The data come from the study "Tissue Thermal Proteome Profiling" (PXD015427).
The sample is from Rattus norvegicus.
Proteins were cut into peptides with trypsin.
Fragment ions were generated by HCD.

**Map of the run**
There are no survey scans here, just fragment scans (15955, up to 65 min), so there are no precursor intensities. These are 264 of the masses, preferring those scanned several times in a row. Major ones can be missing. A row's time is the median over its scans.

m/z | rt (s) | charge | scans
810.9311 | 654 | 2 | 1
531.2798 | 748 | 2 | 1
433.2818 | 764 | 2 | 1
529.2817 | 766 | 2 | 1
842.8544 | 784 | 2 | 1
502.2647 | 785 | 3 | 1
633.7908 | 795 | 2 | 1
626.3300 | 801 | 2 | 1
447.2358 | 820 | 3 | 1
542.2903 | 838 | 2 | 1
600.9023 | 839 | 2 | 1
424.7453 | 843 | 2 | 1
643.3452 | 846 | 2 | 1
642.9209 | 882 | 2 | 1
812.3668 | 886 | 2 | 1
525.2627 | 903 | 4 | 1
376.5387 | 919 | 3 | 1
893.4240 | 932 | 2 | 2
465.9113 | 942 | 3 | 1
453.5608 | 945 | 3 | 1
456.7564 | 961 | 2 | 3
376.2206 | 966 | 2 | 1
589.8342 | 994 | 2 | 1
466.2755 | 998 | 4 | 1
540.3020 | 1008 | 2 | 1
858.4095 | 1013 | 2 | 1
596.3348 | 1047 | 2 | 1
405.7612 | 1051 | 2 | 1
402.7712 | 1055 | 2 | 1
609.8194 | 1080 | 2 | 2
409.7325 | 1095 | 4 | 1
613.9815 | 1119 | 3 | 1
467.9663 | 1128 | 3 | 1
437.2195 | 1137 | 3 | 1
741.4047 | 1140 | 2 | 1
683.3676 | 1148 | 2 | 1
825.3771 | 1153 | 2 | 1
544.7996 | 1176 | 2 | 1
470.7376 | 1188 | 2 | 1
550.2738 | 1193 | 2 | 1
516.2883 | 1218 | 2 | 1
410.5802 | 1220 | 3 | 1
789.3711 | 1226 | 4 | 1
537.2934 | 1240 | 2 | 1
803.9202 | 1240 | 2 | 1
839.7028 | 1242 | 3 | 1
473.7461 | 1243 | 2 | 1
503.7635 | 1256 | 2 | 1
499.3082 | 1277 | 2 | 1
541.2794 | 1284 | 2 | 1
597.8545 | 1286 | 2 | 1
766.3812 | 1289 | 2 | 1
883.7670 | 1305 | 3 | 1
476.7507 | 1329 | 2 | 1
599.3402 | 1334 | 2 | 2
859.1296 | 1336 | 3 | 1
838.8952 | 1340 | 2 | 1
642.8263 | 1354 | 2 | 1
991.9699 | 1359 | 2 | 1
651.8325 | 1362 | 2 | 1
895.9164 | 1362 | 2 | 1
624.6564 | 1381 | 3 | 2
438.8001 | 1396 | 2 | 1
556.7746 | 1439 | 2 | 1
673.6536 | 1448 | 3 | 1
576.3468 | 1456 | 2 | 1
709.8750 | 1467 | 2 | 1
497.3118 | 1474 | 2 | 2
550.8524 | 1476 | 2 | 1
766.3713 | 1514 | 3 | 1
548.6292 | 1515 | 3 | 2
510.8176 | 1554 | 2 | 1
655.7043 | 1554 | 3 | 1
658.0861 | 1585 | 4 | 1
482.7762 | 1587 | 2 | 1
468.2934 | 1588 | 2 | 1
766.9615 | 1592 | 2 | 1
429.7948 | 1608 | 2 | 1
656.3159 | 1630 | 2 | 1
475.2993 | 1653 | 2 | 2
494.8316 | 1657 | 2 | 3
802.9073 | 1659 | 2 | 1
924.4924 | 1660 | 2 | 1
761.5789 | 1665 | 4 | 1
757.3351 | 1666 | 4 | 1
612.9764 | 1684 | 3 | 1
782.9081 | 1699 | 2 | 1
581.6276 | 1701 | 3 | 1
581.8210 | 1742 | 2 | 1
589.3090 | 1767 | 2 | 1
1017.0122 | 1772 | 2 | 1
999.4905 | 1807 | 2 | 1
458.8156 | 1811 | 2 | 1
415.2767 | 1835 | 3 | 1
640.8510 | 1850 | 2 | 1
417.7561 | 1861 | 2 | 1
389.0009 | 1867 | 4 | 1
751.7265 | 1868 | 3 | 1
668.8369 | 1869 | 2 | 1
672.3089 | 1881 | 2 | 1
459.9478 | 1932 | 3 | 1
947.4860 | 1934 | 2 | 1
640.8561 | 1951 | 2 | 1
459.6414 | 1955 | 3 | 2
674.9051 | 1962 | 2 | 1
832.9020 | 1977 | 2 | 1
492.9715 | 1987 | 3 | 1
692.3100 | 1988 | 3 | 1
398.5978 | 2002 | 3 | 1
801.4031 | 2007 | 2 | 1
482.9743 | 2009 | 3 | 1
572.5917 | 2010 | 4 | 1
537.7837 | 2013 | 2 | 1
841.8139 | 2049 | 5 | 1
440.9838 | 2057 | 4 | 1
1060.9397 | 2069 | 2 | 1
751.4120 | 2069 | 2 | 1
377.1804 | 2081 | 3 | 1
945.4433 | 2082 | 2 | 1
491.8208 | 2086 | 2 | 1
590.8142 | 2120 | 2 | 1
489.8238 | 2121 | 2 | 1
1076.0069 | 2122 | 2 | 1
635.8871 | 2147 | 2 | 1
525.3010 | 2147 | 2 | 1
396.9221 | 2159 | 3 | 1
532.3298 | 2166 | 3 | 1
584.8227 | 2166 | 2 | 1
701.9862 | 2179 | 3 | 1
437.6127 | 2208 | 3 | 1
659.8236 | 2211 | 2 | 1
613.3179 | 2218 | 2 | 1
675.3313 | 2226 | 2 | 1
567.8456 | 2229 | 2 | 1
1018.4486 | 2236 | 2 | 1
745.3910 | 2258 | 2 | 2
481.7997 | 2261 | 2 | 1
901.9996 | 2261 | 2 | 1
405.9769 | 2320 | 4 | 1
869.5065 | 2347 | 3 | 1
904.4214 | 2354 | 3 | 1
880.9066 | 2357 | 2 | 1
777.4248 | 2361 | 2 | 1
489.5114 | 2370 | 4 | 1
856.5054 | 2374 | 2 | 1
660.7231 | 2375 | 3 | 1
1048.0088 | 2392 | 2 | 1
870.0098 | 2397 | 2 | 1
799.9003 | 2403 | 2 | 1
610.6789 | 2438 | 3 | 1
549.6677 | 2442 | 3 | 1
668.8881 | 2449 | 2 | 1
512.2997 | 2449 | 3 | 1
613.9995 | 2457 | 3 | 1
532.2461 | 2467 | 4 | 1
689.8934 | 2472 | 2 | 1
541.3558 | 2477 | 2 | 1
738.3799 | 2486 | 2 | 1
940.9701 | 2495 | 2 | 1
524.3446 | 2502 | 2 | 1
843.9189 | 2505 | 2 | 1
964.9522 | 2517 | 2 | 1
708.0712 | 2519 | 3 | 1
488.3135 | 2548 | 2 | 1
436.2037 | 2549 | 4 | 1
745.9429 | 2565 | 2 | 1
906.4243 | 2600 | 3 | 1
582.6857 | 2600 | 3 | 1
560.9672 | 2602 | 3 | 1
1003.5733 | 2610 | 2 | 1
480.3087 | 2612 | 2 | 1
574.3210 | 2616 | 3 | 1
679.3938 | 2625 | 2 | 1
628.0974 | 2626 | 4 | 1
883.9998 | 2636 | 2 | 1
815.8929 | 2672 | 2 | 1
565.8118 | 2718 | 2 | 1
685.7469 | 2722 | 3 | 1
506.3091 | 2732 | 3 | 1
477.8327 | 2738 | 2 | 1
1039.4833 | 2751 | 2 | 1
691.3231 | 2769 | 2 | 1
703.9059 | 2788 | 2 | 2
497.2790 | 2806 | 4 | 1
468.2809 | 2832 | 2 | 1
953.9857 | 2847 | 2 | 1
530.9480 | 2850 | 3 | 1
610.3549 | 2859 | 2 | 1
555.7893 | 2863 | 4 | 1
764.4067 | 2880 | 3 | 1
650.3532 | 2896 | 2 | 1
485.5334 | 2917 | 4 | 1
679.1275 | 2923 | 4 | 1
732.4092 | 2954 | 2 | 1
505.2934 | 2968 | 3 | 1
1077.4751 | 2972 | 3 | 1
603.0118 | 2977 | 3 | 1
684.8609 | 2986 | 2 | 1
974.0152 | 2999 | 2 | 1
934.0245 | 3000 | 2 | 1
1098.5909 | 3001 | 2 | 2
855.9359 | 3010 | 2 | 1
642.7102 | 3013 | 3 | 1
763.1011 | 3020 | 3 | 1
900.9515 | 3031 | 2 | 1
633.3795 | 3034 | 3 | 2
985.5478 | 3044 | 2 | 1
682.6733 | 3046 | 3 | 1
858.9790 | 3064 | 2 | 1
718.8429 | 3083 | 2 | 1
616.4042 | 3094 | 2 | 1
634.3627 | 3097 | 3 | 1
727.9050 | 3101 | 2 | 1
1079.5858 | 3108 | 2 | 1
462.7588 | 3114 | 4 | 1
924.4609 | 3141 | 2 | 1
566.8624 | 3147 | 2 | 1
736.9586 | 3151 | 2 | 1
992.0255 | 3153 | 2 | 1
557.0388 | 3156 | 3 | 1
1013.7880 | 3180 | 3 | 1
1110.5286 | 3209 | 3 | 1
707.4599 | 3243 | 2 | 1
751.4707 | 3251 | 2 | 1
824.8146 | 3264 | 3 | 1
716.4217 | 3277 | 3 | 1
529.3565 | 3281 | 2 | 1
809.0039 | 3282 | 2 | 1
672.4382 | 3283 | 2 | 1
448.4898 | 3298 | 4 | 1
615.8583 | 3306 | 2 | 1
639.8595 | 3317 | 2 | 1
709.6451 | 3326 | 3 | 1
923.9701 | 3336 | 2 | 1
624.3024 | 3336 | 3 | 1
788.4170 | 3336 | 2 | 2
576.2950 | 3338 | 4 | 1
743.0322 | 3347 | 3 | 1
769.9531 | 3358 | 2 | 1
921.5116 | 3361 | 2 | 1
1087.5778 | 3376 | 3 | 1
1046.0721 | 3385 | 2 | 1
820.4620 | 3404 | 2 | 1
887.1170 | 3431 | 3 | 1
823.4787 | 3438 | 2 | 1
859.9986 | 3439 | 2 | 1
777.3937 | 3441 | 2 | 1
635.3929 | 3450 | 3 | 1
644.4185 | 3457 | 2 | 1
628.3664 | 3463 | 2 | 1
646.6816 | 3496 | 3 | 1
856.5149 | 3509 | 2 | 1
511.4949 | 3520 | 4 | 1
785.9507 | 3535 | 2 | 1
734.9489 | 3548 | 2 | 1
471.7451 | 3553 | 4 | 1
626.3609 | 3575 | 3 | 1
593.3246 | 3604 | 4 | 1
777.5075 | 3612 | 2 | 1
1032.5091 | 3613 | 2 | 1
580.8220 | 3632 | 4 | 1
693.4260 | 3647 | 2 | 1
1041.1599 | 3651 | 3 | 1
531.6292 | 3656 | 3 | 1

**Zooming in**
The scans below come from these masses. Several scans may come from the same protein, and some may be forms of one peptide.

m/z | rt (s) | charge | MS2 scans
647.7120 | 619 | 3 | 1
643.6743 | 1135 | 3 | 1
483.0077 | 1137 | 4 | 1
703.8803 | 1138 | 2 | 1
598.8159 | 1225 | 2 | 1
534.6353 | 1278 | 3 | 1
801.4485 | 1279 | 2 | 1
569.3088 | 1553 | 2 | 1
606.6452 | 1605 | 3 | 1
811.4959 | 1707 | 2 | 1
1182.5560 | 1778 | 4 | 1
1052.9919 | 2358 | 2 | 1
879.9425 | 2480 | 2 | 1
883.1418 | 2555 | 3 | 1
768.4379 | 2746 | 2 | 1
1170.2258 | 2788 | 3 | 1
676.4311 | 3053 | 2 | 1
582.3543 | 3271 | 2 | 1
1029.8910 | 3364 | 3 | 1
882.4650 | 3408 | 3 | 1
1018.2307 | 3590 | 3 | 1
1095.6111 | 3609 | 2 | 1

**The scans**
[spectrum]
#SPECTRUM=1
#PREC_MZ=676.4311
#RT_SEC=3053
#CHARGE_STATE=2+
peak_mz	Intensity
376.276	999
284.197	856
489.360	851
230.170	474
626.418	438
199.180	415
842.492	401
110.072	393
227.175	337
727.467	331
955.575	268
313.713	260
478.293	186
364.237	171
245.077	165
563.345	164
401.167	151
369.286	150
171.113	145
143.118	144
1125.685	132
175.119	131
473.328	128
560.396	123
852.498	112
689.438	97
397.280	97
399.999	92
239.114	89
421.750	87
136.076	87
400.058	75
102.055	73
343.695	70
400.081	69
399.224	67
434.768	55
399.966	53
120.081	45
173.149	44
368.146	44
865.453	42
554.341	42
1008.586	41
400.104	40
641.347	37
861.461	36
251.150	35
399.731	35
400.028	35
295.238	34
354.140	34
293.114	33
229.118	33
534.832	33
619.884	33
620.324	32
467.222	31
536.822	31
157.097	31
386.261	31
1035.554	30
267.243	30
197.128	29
Sequences that fit:
- ILGLLDTHLK[+229.1629] - secure
Protein: Elongation factor 1-gamma (Eef1g, Q68FR6)
Fragment annotation:
mz,ion
376.276,y1 +K[+229.1629]
489.360,y2 +L
626.418,y3 +H
727.467,y4 +T
842.492,y5 +D
421.750,y5++
955.575,y6 +L
478.293,y6++
534.832,y7++ +L
1125.685,y8 +G
563.345,y8++
619.884,y9++ +L
227.175,b2 +IL
284.197,b3 +G
397.280,b4 +L
554.341,y8-H2O++
199.180,a2
369.286,a4
143.118,int(LG-CO)
171.113,int(LG)
229.118,int(LD)
239.114,int(TH)
251.150,int(HL)
354.140,int(DTH)
399.224,int(GLLD)
467.222,int(LDTH)
110.072,imm. H
230.170,cleaved tag

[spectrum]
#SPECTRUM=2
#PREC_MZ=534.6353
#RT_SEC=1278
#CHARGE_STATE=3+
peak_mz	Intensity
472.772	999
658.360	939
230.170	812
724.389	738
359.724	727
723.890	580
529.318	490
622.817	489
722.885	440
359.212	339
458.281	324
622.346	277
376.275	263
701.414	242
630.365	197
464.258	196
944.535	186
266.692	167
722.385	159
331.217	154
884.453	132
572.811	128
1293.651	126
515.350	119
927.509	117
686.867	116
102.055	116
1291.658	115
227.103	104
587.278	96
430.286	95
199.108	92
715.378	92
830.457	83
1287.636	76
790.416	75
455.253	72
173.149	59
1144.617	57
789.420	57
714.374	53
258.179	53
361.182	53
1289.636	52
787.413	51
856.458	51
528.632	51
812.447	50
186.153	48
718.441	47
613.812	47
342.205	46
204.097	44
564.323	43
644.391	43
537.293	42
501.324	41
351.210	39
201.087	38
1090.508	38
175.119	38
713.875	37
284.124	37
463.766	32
Sequences that fit:
- [+229.1629]-EVAEPEGERK[+229.1629] - secure
Protein: SWI/SNF related, matrix associated, actin dependent regulator of chromatin, subfamily c, member 2 (Smarcc2, D4A510)
Fragment annotation:
mz,ion
376.275,y1 +K[+229.1629]
266.692,y2++ +R
718.441,y4 +GE
359.724,y4++
944.535,y6 +PE
472.772,y6++
537.293,y7++ +E
1144.617,y8 +A
572.811,y8++
622.346,y9++ +V
359.212,b1 +[+229.1629]-E
458.281,b2 +V
529.318,b3 +A
658.360,b4 +E
884.453,b6 +PE
613.812,b9++ +GER
515.350,y2-NH3
258.179,y2-NH3++
644.391,y3-NH3
701.414,y4-NH3
351.210,y4-NH3++
830.457,y5-NH3
927.509,y6-NH3
463.766,y6-H2O++
464.258,y6-NH3++
430.286,a2
501.324,a3
630.365,a4
856.458,a6
528.632,precursor-H2O+++
199.108,int(EP-CO)
201.087,int(AE)
227.103,int(EP)
284.124,int(PEG)
102.055,imm. E
230.170,cleaved tag

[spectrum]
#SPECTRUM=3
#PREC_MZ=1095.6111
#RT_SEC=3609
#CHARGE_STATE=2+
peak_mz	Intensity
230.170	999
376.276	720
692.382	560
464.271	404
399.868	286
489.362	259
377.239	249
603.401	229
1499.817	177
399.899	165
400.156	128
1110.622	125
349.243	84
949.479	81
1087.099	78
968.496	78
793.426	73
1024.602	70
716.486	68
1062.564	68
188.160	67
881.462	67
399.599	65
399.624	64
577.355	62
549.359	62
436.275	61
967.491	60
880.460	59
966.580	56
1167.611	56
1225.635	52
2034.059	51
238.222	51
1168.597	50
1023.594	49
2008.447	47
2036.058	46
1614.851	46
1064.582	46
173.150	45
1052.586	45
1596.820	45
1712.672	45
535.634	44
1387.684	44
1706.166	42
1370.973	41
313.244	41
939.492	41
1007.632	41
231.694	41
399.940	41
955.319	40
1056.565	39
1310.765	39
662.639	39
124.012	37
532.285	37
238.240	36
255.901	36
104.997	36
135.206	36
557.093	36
Sequences that fit:
- [+229.1629]-FSIDTSSISGYSLNIK[+229.1629] - secure
Protein: Murinoglobulin-1 (Mug1, Q03626) (or a close relative)
Fragment annotation:
mz,ion
376.276,y1 +K[+229.1629]
489.362,y2 +I
603.401,y3 +N
716.486,y4 +L
966.580,y6 +YS
1023.594,y7 +G
1110.622,y8 +S
1310.765,y10 +SI
377.239,b1 +[+229.1629]-F
464.271,b2 +S
577.355,b3 +I
692.382,b4 +D
793.426,b5 +T
880.460,b6 +S
967.491,b7 +S
1167.611,b9 +IS
1387.684,b11 +GY
1596.820,y13-NH3
949.479,b7-H2O
1062.564,b8-H2O
349.243,a1
436.275,a2
549.359,a3
939.492,a7
1087.099,precursor-NH3++
230.170,cleaved tag

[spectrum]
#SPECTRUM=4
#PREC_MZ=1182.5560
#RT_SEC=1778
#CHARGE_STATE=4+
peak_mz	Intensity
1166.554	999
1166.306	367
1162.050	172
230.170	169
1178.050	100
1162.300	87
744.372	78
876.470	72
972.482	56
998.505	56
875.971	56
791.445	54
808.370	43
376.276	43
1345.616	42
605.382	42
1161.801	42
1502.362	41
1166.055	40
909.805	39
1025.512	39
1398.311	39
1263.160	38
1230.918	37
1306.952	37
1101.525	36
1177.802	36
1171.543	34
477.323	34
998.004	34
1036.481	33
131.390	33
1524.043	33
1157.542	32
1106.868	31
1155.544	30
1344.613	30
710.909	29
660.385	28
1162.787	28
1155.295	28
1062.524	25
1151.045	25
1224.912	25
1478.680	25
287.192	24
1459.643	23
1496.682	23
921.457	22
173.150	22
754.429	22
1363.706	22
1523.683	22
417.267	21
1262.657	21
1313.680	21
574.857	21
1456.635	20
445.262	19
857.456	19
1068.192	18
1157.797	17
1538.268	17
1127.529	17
Sequences that fit:
- [+229.1629]-GGTM[+15.9949]TDLDEQDDESMETTGK[+229.1629]DEDENSTGNK[+229.1629]GEQTK[+229.1629] as its M+2 isotope - secure
Protein: SWI/SNF related, matrix associated, actin dependent regulator of chromatin, subfamily c, member 2 (Smarcc2, D4A510)
Fragment annotation:
mz,ion
376.276,y1 +K[+229.1629]
477.323,y2 +T
605.382,y3 +Q
791.445,y5 +GE
574.857,y6++ +K[+229.1629]
660.385,y8++ +GN
710.909,y9++ +T
754.429,y10++ +S
875.971,y12++ +EN
998.004,y14++ +ED
1262.657,y17++ +GK[+229.1629]D
1363.706,y19++ +TT
1068.192,y23+++
287.192,b1 +[+229.1629]-G
445.262,b3 +GT
808.370,b6 +M[+15.9949]TD
921.457,b7 +L
1036.481,b8 +D
744.372,b6-CH4SO
857.456,b7-CH4SO
972.482,b8-CH4SO
1101.525,b9-CH4SO
1344.613,b11-CH4SO
1459.643,b12-CH4SO
417.267,a3
1166.055,precursor-CH4SO++++
1177.802,precursor-NH3++++
230.170,cleaved tag
876.470,y12++ isotope
998.505,y14++ isotope
1166.306,precursor-CH4SO++++ isotope
1166.554,precursor-CH4SO++++ 2nd isotope
1178.050,precursor-NH3++++ isotope
1263.160,y17++ isotope
1345.616,b11-CH4SO isotope

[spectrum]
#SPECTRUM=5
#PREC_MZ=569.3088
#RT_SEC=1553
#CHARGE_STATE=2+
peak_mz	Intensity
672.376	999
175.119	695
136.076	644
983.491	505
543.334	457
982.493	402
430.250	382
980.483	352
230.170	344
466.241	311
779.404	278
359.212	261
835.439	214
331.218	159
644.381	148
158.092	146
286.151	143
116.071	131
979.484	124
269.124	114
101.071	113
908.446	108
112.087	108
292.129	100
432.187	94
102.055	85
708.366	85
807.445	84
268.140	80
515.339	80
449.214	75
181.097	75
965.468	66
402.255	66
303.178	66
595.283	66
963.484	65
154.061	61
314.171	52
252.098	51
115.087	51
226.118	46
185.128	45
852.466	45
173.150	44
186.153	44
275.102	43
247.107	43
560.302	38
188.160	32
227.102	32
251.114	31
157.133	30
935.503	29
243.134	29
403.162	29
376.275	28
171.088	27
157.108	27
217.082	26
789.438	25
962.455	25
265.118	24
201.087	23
Sequences that fit:
- [+229.1629]-EALEYQR - secure
Protein: SWI/SNF related, matrix associated, actin dependent regulator of chromatin, subfamily c, member 2 (Smarcc2, D4A510)
Fragment annotation:
mz,ion
175.119,y1 +R
303.178,y2 +Q
466.241,y3 +Y
595.283,y4 +E
708.366,y5 +L
779.404,y6 +A
359.212,b1 +[+229.1629]-E
430.250,b2 +A
543.334,b3 +L
672.376,b4 +E
835.439,b5 +Y
157.108,y1-H2O
158.092,y1-NH3
286.151,y2-NH3
449.214,y3-NH3
331.218,a1
402.255,a2
515.339,a3
644.381,a4
807.445,a5
560.302,precursor-H2O++
157.133,int(AL-CO)
185.128,int(AL)
243.134,int(LE)
292.129,int(YQ)
314.171,int(ALE)
101.071,imm. Q
102.055,imm. E
112.087,imm. R-NH3
136.076,imm. Y
230.170,cleaved tag

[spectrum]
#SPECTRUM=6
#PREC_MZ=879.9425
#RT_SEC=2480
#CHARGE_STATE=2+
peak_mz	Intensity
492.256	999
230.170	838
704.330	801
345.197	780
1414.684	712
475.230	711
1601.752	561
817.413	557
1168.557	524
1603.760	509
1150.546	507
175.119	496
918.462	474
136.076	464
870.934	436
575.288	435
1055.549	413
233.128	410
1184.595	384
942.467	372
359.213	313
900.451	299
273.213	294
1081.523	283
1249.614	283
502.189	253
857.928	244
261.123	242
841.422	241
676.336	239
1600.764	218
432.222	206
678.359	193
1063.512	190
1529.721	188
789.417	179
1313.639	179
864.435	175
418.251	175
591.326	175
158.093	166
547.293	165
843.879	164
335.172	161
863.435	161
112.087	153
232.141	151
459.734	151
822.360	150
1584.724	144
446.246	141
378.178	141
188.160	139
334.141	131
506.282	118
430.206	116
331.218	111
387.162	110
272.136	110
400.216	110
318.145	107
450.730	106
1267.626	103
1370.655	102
Sequences that fit:
- [+229.1629]-DTEELTYSVPYGR - secure
Protein: Murinoglobulin-1 (Mug1, Q03626) (or a close relative)
Fragment annotation:
mz,ion
175.119,y1 +R
232.141,y2 +G
492.256,y4 +PY
591.326,y5 +V
678.359,y6 +S
841.422,y7 +Y
942.467,y8 +T
1055.549,y9 +L
1184.595,y10 +E
1313.639,y11 +E
1414.684,y12 +T
345.197,b1 +[+229.1629]-D
446.246,b2 +T
575.288,b3 +E
704.330,b4 +E
817.413,b5 +L
918.462,b6 +T
1081.523,b7 +Y
1168.557,b8 +S
1267.626,b9 +V
158.093,y1-NH3
378.178,y3-NH3
475.230,y4-NH3
900.451,b6-H2O
1063.512,b7-H2O
1150.546,b8-H2O
1249.614,b9-H2O
418.251,a2
547.293,a3
676.336,a4
789.417,a5
870.934,precursor-H2O++
233.128,int(PY-CO)
261.123,int(PY)
318.145,int(PYG)
112.087,imm. R-NH3
136.076,imm. Y
230.170,cleaved tag

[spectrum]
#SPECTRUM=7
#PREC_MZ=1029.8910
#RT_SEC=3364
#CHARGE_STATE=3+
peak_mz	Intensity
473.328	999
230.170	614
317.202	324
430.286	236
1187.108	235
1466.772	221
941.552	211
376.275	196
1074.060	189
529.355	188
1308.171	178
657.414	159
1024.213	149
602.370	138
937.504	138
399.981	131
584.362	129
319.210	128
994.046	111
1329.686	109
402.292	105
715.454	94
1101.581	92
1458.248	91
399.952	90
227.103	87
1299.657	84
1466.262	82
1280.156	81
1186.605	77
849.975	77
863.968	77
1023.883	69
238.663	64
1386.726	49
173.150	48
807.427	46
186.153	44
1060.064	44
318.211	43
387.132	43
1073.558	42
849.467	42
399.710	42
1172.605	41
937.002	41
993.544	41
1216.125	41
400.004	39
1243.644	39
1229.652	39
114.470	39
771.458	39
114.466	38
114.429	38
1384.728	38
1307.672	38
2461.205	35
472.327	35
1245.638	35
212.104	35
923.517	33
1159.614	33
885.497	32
Sequences that fit:
- [+229.1629]-SLVQNNC[+57.0215]LSRPN[+0.9840]IFLC[+57.0215]PEIEPK[+229.1629] - probable
Protein: SWI/SNF related, matrix associated, actin dependent regulator of chromatin, subfamily c, member 2 (Smarcc2, D4A510)
Fragment annotation:
mz,ion
376.275,y1 +K[+229.1629]
473.328,y2 +P
602.370,y3 +E
715.454,y4 +I
941.552,y6 +PE
1101.581,y7 +C[+57.0215]
1216.125,y18++
1280.156,y19++ +Q
1329.686,y20++ +V
317.202,b1 +[+229.1629]-S
430.286,b2 +L
529.355,b3 +V
657.414,b4 +Q
771.458,b5 +N
885.497,b6 +N
1245.638,b9 +C[+57.0215]LS
807.427,b12++ +RPN[+0.9840]
863.968,b13++ +I
937.504,b14++ +F
994.046,b15++ +L
1074.060,b16++ +C[+57.0215]
1187.108,b18++ +PE
1243.644,b19++ +I
1308.171,b20++ +E
584.362,y3-H2O
1384.728,b10-NH3
1299.657,b20-NH3++
402.292,a2
1023.883,precursor-H2O+++
1024.213,precursor-NH3+++
227.103,int(PE)
387.132,int(C[+57.0215]PE)
230.170,cleaved tag

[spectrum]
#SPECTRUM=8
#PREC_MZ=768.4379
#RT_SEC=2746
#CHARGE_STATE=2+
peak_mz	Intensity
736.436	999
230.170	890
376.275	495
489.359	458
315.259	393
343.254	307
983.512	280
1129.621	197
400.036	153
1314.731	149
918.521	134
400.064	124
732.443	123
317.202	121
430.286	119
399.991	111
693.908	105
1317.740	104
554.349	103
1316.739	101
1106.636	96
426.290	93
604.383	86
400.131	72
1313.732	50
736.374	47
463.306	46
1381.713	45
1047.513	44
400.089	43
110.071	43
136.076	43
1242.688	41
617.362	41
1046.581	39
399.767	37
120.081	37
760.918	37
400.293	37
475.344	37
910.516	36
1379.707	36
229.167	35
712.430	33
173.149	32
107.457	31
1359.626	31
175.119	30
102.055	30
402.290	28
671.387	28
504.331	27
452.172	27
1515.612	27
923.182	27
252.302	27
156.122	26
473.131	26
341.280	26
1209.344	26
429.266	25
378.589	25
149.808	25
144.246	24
Sequences that fit:
- [+229.1629]-IM[+15.9949]QWQDIK[+229.1629] - secure
Protein: Murinoglobulin-1 (Mug1, Q03626)
Fragment annotation:
mz,ion
376.275,y1 +K[+229.1629]
489.359,y2 +I
604.383,y3 +D
732.443,y4 +Q
918.521,y5 +W
1046.581,y6 +Q
343.254,b1 +[+229.1629]-I
1047.513,b6
1129.621,y7-CH4SO
426.290,b2-CH4SO
554.349,b3-CH4SO
983.512,b6-CH4SO
315.259,a1
736.436,precursor-CH4SO++
230.170,cleaved tag

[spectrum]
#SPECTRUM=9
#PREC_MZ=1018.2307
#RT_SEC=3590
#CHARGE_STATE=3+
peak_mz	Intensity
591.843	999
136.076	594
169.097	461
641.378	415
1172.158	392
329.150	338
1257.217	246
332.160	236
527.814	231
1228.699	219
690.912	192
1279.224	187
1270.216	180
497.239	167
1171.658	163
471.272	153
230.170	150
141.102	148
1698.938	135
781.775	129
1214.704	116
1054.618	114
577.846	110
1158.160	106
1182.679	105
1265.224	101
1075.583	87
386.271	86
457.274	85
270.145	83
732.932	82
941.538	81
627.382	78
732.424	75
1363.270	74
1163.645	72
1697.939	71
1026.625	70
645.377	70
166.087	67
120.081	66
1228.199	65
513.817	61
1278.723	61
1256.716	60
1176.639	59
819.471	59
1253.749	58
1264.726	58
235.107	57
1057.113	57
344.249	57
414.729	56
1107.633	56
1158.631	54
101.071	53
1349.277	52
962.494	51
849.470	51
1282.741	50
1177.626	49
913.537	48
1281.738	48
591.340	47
Sequences that fit:
- [+229.1629]-RPNSGSLIQVVTTDGK[+229.1629]TELTPAYF - secure
Protein: Dihydropteridine reductase (Qdpr, P11348)
Fragment annotation:
mz,ion
166.087,y1 +F
329.150,y2 +Y
497.239,y4 +PA
386.271,b1 +[+229.1629]-R
414.729,b6++
941.538,b7 +L
471.272,b7++
1054.618,b8 +I
527.814,b8++
1182.679,b9 +Q
591.843,b9++
1281.738,b10 +V
641.378,b10++
690.912,b11++ +V
1697.939,b14 +TTD
849.470,b14++
1171.658,b18++
1228.199,b19++ +L
1278.723,b20++ +T
1176.639,y20-NH3++
1264.726,b10-NH3
732.424,b12-H2O++
1270.216,b20-NH3++
913.537,a7
1026.625,a8
1253.749,a10
141.102,int(PA-CO)
169.097,int(PA)
235.107,int(AY)
270.145,int(TPA)
332.160,int(PAY)
645.377,int(GK[+229.1629]TE)
101.071,imm. Q
120.081,imm. F
136.076,imm. Y
230.170,cleaved tag
732.932,b12-H2O++ isotope
1172.158,b18++ isotope
1282.741,b10 isotope
1698.938,b14 isotope

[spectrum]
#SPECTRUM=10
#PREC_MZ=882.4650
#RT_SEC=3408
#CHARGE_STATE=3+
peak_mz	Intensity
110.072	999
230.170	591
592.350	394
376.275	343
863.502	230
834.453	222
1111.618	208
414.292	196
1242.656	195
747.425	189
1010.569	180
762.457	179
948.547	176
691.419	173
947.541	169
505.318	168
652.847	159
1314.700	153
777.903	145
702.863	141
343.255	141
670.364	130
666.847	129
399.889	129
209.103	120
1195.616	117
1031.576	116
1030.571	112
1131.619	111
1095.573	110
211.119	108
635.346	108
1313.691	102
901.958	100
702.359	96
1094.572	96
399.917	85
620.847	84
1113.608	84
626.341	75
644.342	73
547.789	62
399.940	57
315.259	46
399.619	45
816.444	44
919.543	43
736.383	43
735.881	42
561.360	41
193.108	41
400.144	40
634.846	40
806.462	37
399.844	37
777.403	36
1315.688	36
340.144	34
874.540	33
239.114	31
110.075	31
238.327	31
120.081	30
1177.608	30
Sequences that fit:
- [+229.1629]-LAFGESLM[+15.9949]THAMTFTAVSEK[+229.1629] - secure
Protein: Bleomycin hydrolase (Blmh, P70645)
Fragment annotation:
mz,ion
376.275,y1 +K[+229.1629]
505.318,y2 +E
592.350,y3 +S
691.419,y4 +V
762.457,y5 +A
863.502,y6 +T
1010.569,y7 +F
1111.618,y8 +T
1242.656,y9 +M
1313.691,y10 +A
343.255,b1 +[+229.1629]-L
414.292,b2 +A
561.360,b3 +F
747.425,b5 +GE
834.453,b6 +S
947.541,b7 +L
1094.572,b8 +M[+15.9949]
1195.616,b9 +T
666.847,b10++ +H
702.359,b11++ +A
816.444,b6-H2O
1030.571,b8-CH4SO
1131.619,b9-CH4SO
1177.608,b9-H2O
315.259,a1
806.462,a6
919.543,a7
209.103,int(HA)
211.119,int(TH-CO)
239.114,int(TH)
340.144,int(HAM)
110.072,imm. H
120.081,imm. F
230.170,cleaved tag
702.863,b11++ isotope
948.547,b7 isotope
1031.576,b8-CH4SO isotope
1095.573,b8 isotope
1314.700,y10 isotope

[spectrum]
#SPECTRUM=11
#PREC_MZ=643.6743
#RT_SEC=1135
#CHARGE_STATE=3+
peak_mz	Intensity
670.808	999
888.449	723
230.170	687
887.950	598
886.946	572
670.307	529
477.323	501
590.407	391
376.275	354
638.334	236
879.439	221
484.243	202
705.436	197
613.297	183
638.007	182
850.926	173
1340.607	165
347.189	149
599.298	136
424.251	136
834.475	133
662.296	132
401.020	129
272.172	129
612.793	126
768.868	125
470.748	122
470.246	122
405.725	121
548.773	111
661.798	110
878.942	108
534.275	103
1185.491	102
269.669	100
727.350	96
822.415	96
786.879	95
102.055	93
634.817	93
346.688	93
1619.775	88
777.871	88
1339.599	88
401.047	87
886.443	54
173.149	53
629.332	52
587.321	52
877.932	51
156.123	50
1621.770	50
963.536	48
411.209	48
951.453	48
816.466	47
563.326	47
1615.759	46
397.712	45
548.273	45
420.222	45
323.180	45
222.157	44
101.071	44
Sequences that fit:
- [+229.1629]-GHREEEQEDLTK[+229.1629] - secure
Protein: SWI/SNF related, matrix associated, actin dependent regulator of chromatin, subfamily c, member 2 (Smarcc2, D4A510)
Fragment annotation:
mz,ion
376.275,y1 +K[+229.1629]
477.323,y2 +T
590.407,y3 +L
705.436,y4 +D
834.475,y5 +E
424.251,b2 +[+229.1629]-GH
484.243,b6++
548.273,b7++ +Q
612.793,b8++ +E
1339.599,b9 +D
670.307,b9++
816.466,y5-H2O
563.326,b3-NH3
346.688,b4-NH3++
411.209,b5-NH3++
661.798,b9-NH3++
101.071,imm. Q
102.055,imm. E
230.170,cleaved tag
613.297,b8++ isotope
662.296,b9-NH3++ isotope

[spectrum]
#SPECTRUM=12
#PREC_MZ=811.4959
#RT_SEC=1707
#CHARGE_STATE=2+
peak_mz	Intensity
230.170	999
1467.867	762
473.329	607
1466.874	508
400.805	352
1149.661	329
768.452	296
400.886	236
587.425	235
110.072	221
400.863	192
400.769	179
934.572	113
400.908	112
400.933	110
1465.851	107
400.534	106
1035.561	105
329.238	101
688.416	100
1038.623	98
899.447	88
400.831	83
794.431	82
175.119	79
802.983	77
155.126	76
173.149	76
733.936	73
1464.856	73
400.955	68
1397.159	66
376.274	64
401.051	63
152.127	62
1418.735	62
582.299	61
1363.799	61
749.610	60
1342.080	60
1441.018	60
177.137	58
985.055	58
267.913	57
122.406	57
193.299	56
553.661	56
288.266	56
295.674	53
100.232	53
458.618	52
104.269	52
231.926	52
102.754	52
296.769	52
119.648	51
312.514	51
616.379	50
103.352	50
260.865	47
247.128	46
Sequences that fit:
- [+229.1629]-K[+229.1629]FAESQPK[+229.1629] - probable
Protein: Elongation factor 1-gamma (Eef1g, Q68FR6)
Fragment annotation:
mz,ion
376.274,y1 +K[+229.1629]
473.329,y2 +P
688.416,y4 +SQ
1035.561,y7 +FAE
587.425,b1 +[+229.1629]-K[+229.1629]
934.572,b4 +FAE
1149.661,b6 +SQ
802.983,precursor-NH3++
230.170,cleaved tag

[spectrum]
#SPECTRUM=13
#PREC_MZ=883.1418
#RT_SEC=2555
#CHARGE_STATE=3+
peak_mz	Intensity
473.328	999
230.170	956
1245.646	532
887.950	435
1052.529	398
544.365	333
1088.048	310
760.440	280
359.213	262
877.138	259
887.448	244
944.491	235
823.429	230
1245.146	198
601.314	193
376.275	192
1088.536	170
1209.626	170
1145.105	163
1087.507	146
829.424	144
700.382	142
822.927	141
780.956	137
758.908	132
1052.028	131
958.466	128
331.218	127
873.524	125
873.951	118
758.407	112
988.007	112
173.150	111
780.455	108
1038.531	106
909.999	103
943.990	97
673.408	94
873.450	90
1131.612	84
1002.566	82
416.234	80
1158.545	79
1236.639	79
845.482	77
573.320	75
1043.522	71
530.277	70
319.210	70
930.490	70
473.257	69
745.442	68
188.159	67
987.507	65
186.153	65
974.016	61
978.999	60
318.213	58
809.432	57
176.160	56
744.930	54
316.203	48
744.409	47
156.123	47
Sequences that fit:
- [+229.1629]-EGGGAVEEEAK[+229.1629]EEISEAPK[+229.1629] as its M+1 isotope - secure
Protein: SWI/SNF related, matrix associated, actin dependent regulator of chromatin, subfamily c, member 2 (Smarcc2, D4A510)
Fragment annotation:
mz,ion
376.275,y1 +K[+229.1629]
473.328,y2 +P
544.365,y3 +A
673.408,y4 +E
760.440,y5 +S
873.524,y6 +I
1002.566,y7 +E
1131.612,y8 +E
744.930,y9++ +K[+229.1629]
780.455,y10++ +A
974.016,y13++ +EEE
359.213,b1 +[+229.1629]-E
416.234,b2 +G
473.257,b3 +G
530.277,b4 +G
601.314,b5 +A
700.382,b6 +V
829.424,b7 +E
958.466,b8 +E
1087.507,b9 +E
1158.545,b10 +A
758.407,b11++ +K[+229.1629]
822.927,b12++ +E
887.448,b13++ +E
943.990,b14++ +I
987.507,b15++ +S
1052.028,b16++ +E
978.999,b15-NH3++
1043.522,b16-NH3++
331.218,a1
573.320,a5
877.138,precursor-NH3+++
230.170,cleaved tag
758.908,b11++ isotope
780.956,y10++ isotope
823.429,b12++ isotope
887.950,b13++ isotope
944.491,b14++ isotope
988.007,b15++ isotope
1052.529,b16++ isotope

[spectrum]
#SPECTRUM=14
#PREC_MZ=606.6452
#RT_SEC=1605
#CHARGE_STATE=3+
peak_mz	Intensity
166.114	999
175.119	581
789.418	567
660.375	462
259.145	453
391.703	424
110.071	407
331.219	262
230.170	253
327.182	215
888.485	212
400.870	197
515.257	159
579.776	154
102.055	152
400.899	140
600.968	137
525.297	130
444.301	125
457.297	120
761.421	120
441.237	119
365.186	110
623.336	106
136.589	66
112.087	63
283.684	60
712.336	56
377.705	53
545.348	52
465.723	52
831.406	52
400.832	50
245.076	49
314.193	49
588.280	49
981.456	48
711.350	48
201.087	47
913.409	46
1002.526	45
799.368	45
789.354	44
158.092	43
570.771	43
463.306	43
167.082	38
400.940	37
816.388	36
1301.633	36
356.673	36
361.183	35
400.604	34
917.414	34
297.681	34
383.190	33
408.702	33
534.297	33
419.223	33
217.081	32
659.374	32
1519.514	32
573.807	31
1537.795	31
Sequences that fit:
- [+229.1629]-TLTDEVNSPDADRR - secure
Protein: SWI/SNF related, matrix associated, actin dependent regulator of chromatin, subfamily c, member 2 (Smarcc2, D4A510)
Fragment annotation:
mz,ion
175.119,y1 +R
166.114,y2++ +R
259.145,y4++ +AD
365.186,y6++ +PD
816.388,y7 +S
408.702,y7++
465.723,y8++ +N
515.257,y9++ +V
579.776,y10++ +E
331.219,b1 +[+229.1629]-T
444.301,b2 +L
545.348,b3 +T
660.375,b4 +D
789.418,b5 +E
888.485,b6 +V
1002.526,b7 +N
1301.633,b10 +SPD
158.092,y1-NH3
314.193,y2-NH3
711.350,y6-H2O
712.336,y6-NH3
356.673,y6-NH3++
799.368,y7-NH3
913.409,y8-NH3
570.771,y10-H2O++
761.421,a5
600.968,precursor-NH3+++
217.081,int(TD)
245.076,int(DE)
102.055,imm. E
112.087,imm. R-NH3
230.170,cleaved tag

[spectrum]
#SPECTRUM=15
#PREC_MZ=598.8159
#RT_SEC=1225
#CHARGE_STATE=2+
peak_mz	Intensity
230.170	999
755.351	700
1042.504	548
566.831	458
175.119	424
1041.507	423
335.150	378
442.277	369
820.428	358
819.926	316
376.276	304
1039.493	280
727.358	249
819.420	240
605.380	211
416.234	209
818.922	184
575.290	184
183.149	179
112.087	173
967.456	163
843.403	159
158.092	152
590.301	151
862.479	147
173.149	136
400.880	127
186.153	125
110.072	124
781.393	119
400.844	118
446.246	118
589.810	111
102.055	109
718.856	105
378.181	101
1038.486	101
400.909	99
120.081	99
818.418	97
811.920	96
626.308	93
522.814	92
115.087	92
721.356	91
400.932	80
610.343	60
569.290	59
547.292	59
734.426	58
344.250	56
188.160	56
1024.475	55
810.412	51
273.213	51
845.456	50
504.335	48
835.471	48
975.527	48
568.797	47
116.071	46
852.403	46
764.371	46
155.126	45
Sequences that fit:
- [+229.1629]-ADH[+15.9949]GEPIGR - probable
Protein: Heat shock protein HSP 90-beta (Hsp90ab1, P34058)
Fragment annotation:
mz,ion
175.119,y1 +R
442.277,y4 +PIG
781.393,y7 +H[+15.9949]GE
416.234,b2 +[+229.1629]-AD
569.290,b3 +H[+15.9949]
626.308,b4 +G
755.351,b5 +E
378.181,b5++
852.403,b6 +P
158.092,y1-NH3
764.371,y7-NH3
273.213,a1
727.358,a5
589.810,precursor-H2O++
590.301,precursor-NH3++
102.055,imm. E
110.072,imm. H
112.087,imm. R-NH3
230.170,cleaved tag

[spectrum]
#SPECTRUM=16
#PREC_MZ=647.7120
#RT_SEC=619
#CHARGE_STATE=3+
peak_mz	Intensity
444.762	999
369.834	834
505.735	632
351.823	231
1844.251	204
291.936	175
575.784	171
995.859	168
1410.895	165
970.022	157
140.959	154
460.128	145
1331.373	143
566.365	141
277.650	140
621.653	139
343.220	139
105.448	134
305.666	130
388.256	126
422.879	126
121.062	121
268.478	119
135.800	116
Sequences that fit: no peptide assigned

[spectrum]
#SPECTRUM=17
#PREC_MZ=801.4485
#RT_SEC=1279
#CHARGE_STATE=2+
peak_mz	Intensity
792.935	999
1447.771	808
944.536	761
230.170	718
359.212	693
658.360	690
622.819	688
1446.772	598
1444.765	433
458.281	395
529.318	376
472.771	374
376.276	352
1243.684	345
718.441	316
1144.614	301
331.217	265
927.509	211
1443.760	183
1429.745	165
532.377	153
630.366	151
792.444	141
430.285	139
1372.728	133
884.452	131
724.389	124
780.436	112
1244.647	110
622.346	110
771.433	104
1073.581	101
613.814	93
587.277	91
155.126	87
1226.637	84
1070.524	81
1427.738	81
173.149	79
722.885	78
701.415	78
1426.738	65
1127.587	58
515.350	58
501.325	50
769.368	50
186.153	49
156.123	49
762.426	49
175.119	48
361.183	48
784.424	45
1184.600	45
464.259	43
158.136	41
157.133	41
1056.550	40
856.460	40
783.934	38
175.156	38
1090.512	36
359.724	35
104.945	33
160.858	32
The same neutral mass as scan 2, in a different charge state and at about the same time. The peaks in common include scan 2's b6, b9++, y1, y4, y6, y6++, y8 and y9++.
Sequences that fit:
- [+229.1629]-EVAEPEGERK[+229.1629] - secure
Protein: SWI/SNF related, matrix associated, actin dependent regulator of chromatin, subfamily c, member 2 (Smarcc2, D4A510)
Fragment annotation:
mz,ion
376.276,y1 +K[+229.1629]
532.377,y2 +R
718.441,y4 +GE
944.536,y6 +PE
472.771,y6++
1073.581,y7 +E
1144.614,y8 +A
1243.684,y9 +V
622.346,y9++
359.212,b1 +[+229.1629]-E
458.281,b2 +V
529.318,b3 +A
658.360,b4 +E
884.452,b6 +PE
1070.524,b8 +GE
613.814,b9++ +R
515.350,y2-NH3
701.415,y4-NH3
927.509,y6-NH3
464.259,y6-NH3++
1056.550,y7-NH3
1127.587,y8-NH3
331.217,a1
430.285,a2
501.325,a3
630.366,a4
856.460,a6
792.444,precursor-H2O++
792.935,precursor-NH3++
230.170,cleaved tag

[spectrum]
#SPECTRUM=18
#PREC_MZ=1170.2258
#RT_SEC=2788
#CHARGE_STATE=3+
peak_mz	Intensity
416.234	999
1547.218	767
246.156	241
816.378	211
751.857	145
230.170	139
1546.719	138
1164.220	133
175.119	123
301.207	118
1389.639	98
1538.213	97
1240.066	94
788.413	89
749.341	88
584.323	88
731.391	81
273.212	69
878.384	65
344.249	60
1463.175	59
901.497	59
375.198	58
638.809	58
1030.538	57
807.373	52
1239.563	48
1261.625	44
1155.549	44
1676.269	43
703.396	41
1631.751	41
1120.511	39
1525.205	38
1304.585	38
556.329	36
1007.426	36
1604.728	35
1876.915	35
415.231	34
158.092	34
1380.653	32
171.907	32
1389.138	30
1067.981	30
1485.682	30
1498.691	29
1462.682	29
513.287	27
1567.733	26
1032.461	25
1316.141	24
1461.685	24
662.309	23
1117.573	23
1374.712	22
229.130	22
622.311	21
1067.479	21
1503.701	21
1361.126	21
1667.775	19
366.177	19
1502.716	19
Sequences that fit:
- [+229.1629]-ADPAFGLESSGIAGTASDEPERIEESGTEEAR as its M+1 isotope - secure
Protein: SWI/SNF related, matrix associated, actin dependent regulator of chromatin, subfamily c, member 2 (Smarcc2, D4A510)
Fragment annotation:
mz,ion
175.119,y1 +R
246.156,y2 +A
375.198,y3 +E
662.309,y6 +GTE
749.341,y7 +S
878.384,y8 +E
1007.426,y9 +E
1120.511,y10 +I
638.809,y11++ +R
1502.716,y13 +PE
751.857,y13++
1631.751,y14 +E
816.378,y14++
1067.479,y20++
1239.563,y24++
1389.138,y27++ +GLE
1462.682,y28++ +F
1546.719,y30++ +PA
301.207,b1 +[+229.1629]-A
416.234,b2 +D
513.287,b3 +P
584.323,b4 +A
731.391,b5 +F
788.413,b6 +G
901.497,b7 +L
1030.538,b8 +E
1117.573,b9 +S
1261.625,b11 +SG
1374.712,b12 +I
1876.915,b18
158.092,y1-NH3
229.130,y2-NH3
1485.682,y13-NH3
807.373,y14-H2O++
1538.213,y30-NH3++
273.212,a1
556.329,a4
703.396,a5
1164.220,precursor-NH3+++
230.170,cleaved tag
1067.981,y20++ isotope
1240.066,y24++ isotope
1389.639,y27++ isotope
1463.175,y28++ isotope
1547.218,y30++ isotope

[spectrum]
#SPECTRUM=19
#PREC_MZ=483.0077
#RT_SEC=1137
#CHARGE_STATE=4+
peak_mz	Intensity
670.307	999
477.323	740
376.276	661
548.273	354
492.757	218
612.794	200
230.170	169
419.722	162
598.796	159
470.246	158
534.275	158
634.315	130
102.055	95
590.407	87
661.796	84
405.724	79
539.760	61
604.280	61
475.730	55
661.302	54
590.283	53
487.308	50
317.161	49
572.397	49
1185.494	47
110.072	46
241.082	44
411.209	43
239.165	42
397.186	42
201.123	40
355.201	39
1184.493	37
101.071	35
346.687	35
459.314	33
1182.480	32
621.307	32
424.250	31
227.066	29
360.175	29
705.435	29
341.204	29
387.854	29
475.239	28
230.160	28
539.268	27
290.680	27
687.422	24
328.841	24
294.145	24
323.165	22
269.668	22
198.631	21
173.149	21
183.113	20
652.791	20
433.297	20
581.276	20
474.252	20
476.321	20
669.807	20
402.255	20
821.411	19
The same neutral mass as scan 11, at another charge and at about the same time. The peaks in common include that scan's b2, b7++, b8++, b9++, y1, y2, y3 and y4.
Sequences that fit:
- [+229.1629]-GHREEEQEDLTK[+229.1629] - secure
Protein: SWI/SNF related, matrix associated, actin dependent regulator of chromatin, subfamily c, member 2 (Smarcc2, D4A510)
Fragment annotation:
mz,ion
376.276,y1 +K[+229.1629]
477.323,y2 +T
239.165,y2++
590.407,y3 +L
705.435,y4 +D
424.250,b2 +[+229.1629]-GH
290.680,b3++ +R
355.201,b4++ +E
419.722,b5++ +E
323.165,b6+++ +E
548.273,b7++ +Q
612.794,b8++ +E
670.307,b9++ +D
459.314,y2-H2O
230.160,y2-H2O++
572.397,y3-H2O
687.422,y4-H2O
346.687,b4-NH3++
821.411,b5-NH3
411.209,b5-NH3++
475.239,b6-H2O++
475.730,b6-NH3++
539.268,b7-H2O++
539.760,b7-NH3++
604.280,b8-NH3++
661.302,b9-H2O++
661.796,b9-NH3++
101.071,imm. Q
102.055,imm. E
110.072,imm. H
230.170,cleaved tag

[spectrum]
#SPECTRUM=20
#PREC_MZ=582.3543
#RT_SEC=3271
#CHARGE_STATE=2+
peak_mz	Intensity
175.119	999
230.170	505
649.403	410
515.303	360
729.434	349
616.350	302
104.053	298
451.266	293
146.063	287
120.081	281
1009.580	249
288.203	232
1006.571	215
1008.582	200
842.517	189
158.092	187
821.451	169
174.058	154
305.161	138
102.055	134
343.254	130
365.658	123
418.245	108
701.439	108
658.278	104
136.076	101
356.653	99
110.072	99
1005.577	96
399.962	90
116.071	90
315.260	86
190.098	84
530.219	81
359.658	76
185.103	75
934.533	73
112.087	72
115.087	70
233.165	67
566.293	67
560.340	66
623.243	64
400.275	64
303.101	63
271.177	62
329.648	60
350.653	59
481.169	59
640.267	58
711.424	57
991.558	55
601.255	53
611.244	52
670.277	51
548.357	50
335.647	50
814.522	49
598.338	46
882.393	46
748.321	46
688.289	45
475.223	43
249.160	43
Sequences that fit:
- [+229.1629]-IGDTILFR - secure
Protein: NADH-cytochrome b5 reductase 2 (Cyb5r2, Q6AY12)
Fragment annotation:
mz,ion
175.119,y1 +R
548.357,y4 +ILF
649.403,y5 +T
821.451,y7 +GD
343.254,b1 +[+229.1629]-I
400.275,b2 +G
515.303,b3 +D
616.350,b4 +T
729.434,b5 +I
842.517,b6 +L
158.092,y1-NH3
305.161,y2-NH3
418.245,y3-NH3
598.338,b4-H2O
711.424,b5-H2O
315.260,a1
701.439,a5
814.522,a6
112.087,imm. R-NH3
120.081,imm. F
230.170,cleaved tag

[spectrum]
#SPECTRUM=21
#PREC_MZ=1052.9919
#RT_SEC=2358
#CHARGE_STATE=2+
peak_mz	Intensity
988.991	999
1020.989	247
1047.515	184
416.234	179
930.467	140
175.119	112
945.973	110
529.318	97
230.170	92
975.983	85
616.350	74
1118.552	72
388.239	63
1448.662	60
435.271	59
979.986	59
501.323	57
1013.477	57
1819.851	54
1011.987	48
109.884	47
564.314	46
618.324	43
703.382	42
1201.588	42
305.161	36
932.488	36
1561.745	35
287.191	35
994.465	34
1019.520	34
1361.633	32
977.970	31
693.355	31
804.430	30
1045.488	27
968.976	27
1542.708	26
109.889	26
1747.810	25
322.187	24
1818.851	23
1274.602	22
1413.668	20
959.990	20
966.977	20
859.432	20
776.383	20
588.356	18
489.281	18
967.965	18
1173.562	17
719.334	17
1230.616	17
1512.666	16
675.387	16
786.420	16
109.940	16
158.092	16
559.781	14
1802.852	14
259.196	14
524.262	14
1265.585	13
Sequences that fit:
- [+229.1629]-GEISSTQDAM[+15.9949]M[+15.9949]EEIFR - secure
Protein: Bleomycin hydrolase (Blmh, P70645)
Fragment annotation:
mz,ion
175.119,y1 +R
322.187,y2 +F
435.271,y3 +I
564.314,y4 +E
693.355,y5 +E
287.191,b1 +[+229.1629]-G
416.234,b2 +E
529.318,b3 +I
616.350,b4 +S
703.382,b5 +S
804.430,b6 +T
932.488,b7 +Q
1047.515,b8 +D
1118.552,b9 +A
1265.585,b10 +M[+15.9949]
158.092,y1-NH3
305.161,y2-NH3
994.465,y8-CH4SO
1512.666,y13-CH4SO
786.420,b6-H2O
1201.588,b10-CH4SO
259.196,a1
388.239,a2
501.323,a3
588.356,a4
675.387,a5
1019.520,a8
1020.989,precursor-CH4SO++
230.170,cleaved tag

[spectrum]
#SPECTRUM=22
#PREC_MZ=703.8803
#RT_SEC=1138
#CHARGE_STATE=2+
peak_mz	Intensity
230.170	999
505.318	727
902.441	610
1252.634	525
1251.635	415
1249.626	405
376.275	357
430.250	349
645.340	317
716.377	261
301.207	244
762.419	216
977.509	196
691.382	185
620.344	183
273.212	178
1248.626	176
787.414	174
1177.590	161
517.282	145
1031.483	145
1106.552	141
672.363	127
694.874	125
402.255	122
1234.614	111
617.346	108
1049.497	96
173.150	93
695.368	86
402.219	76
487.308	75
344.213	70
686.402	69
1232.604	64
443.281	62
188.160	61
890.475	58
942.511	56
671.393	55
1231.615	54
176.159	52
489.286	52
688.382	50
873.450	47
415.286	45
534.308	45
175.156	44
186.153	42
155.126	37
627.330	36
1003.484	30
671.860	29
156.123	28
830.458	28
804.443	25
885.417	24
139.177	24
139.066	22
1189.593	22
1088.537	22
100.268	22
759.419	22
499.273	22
Sequences that fit:
- [+229.1629]-AESQAADEK[+229.1629] - secure
Protein: SWI/SNF related, matrix associated, actin dependent regulator of chromatin, subfamily c, member 2 (Smarcc2, D4A510)
Fragment annotation:
mz,ion
376.275,y1 +K[+229.1629]
505.318,y2 +E
620.344,y3 +D
691.382,y4 +A
762.419,y5 +A
890.475,y6 +Q
977.509,y7 +S
1106.552,y8 +E
301.207,b1 +[+229.1629]-A
430.250,b2 +E
517.282,b3 +S
645.340,b4 +Q
716.377,b5 +A
787.414,b6 +A
902.441,b7 +D
1031.483,b8 +E
487.308,y2-H2O
873.450,y6-NH3
1088.537,y8-H2O
499.273,b3-H2O
627.330,b4-H2O
885.417,b7-NH3
273.212,a1
402.255,a2
489.286,a3
617.346,a4
688.382,a5
759.419,a6
1003.484,a8
694.874,precursor-H2O++
695.368,precursor-NH3++
230.170,cleaved tag

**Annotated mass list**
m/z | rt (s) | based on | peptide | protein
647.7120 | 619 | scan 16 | no label | -
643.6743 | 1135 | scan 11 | [+229.1629]-GHREEEQEDLTK[+229.1629] | Smarcc2
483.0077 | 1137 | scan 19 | [+229.1629]-GHREEEQEDLTK[+229.1629] | Smarcc2
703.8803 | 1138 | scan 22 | [+229.1629]-AESQAADEK[+229.1629] | Smarcc2
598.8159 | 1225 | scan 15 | [+229.1629]-ADH[+15.9949]GEPIGR | Hsp90ab1
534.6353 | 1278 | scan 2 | [+229.1629]-EVAEPEGERK[+229.1629] | Smarcc2
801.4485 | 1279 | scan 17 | [+229.1629]-EVAEPEGERK[+229.1629] | Smarcc2
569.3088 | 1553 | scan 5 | [+229.1629]-EALEYQR | Smarcc2
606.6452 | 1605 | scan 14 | [+229.1629]-TLTDEVNSPDADRR | Smarcc2
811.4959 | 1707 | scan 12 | [+229.1629]-K[+229.1629]FAESQPK[+229.1629] | Eef1g
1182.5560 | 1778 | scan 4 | [+229.1629]-GGTM[+15.9949]TDLDEQDDESMETTGK[+229.1629]DEDENSTGNK[+229.1629]GEQTK[+229.1629] as its M+2 isotope | Smarcc2
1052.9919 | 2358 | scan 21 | [+229.1629]-GEISSTQDAM[+15.9949]M[+15.9949]EEIFR | Blmh
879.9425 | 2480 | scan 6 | [+229.1629]-DTEELTYSVPYGR | Mug1 (or a close relative)
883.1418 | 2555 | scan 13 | [+229.1629]-EGGGAVEEEAK[+229.1629]EEISEAPK[+229.1629] as its M+1 isotope | Smarcc2
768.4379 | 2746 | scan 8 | [+229.1629]-IM[+15.9949]QWQDIK[+229.1629] | Mug1
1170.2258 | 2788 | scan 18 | [+229.1629]-ADPAFGLESSGIAGTASDEPERIEESGTEEAR as its M+1 isotope | Smarcc2
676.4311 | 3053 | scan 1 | ILGLLDTHLK[+229.1629] | Eef1g
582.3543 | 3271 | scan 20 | [+229.1629]-IGDTILFR | Cyb5r2
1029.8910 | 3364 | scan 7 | [+229.1629]-SLVQNNC[+57.0215]LSRPN[+0.9840]IFLC[+57.0215]PEIEPK[+229.1629] | Smarcc2
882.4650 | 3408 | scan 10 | [+229.1629]-LAFGESLM[+15.9949]THAMTFTAVSEK[+229.1629] | Blmh
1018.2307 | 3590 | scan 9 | [+229.1629]-RPNSGSLIQVVTTDGK[+229.1629]TELTPAYF | Qdpr
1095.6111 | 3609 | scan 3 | [+229.1629]-FSIDTSSISGYSLNIK[+229.1629] | Mug1 (or a close relative)

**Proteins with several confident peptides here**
- Scans 1 and 12: 2 peptides of Elongation factor 1-gamma (Eef1g, Q68FR6). These scans cover residues 138-147 and 220-227 of its 437 residues.
- Scans 2, 4, 5, 7, 11, 13, 14, 17, 18, 19 and 22: 9 peptides of SWI/SNF related, matrix associated, actin dependent regulator of chromatin, subfamily c, member 2 (Smarcc2, D4A510). These scans cover residues 130-151, 276-289, 330-341, 374-408, 760-800, 808-826, 868-877 and 949-955 of its 1247 residues.
- Scans 3, 6 and 8: 3 peptides of Murinoglobulin-1 (Mug1, Q03626). These scans cover residues 175-182, 405-420 and 650-662 of its 1487 residues. 2 of the peptides could also come from a close relative.
- Scans 10 and 21: 2 peptides of Bleomycin hydrolase (Blmh, P70645). These scans cover residues 203-218 and 363-382 of its 454 residues.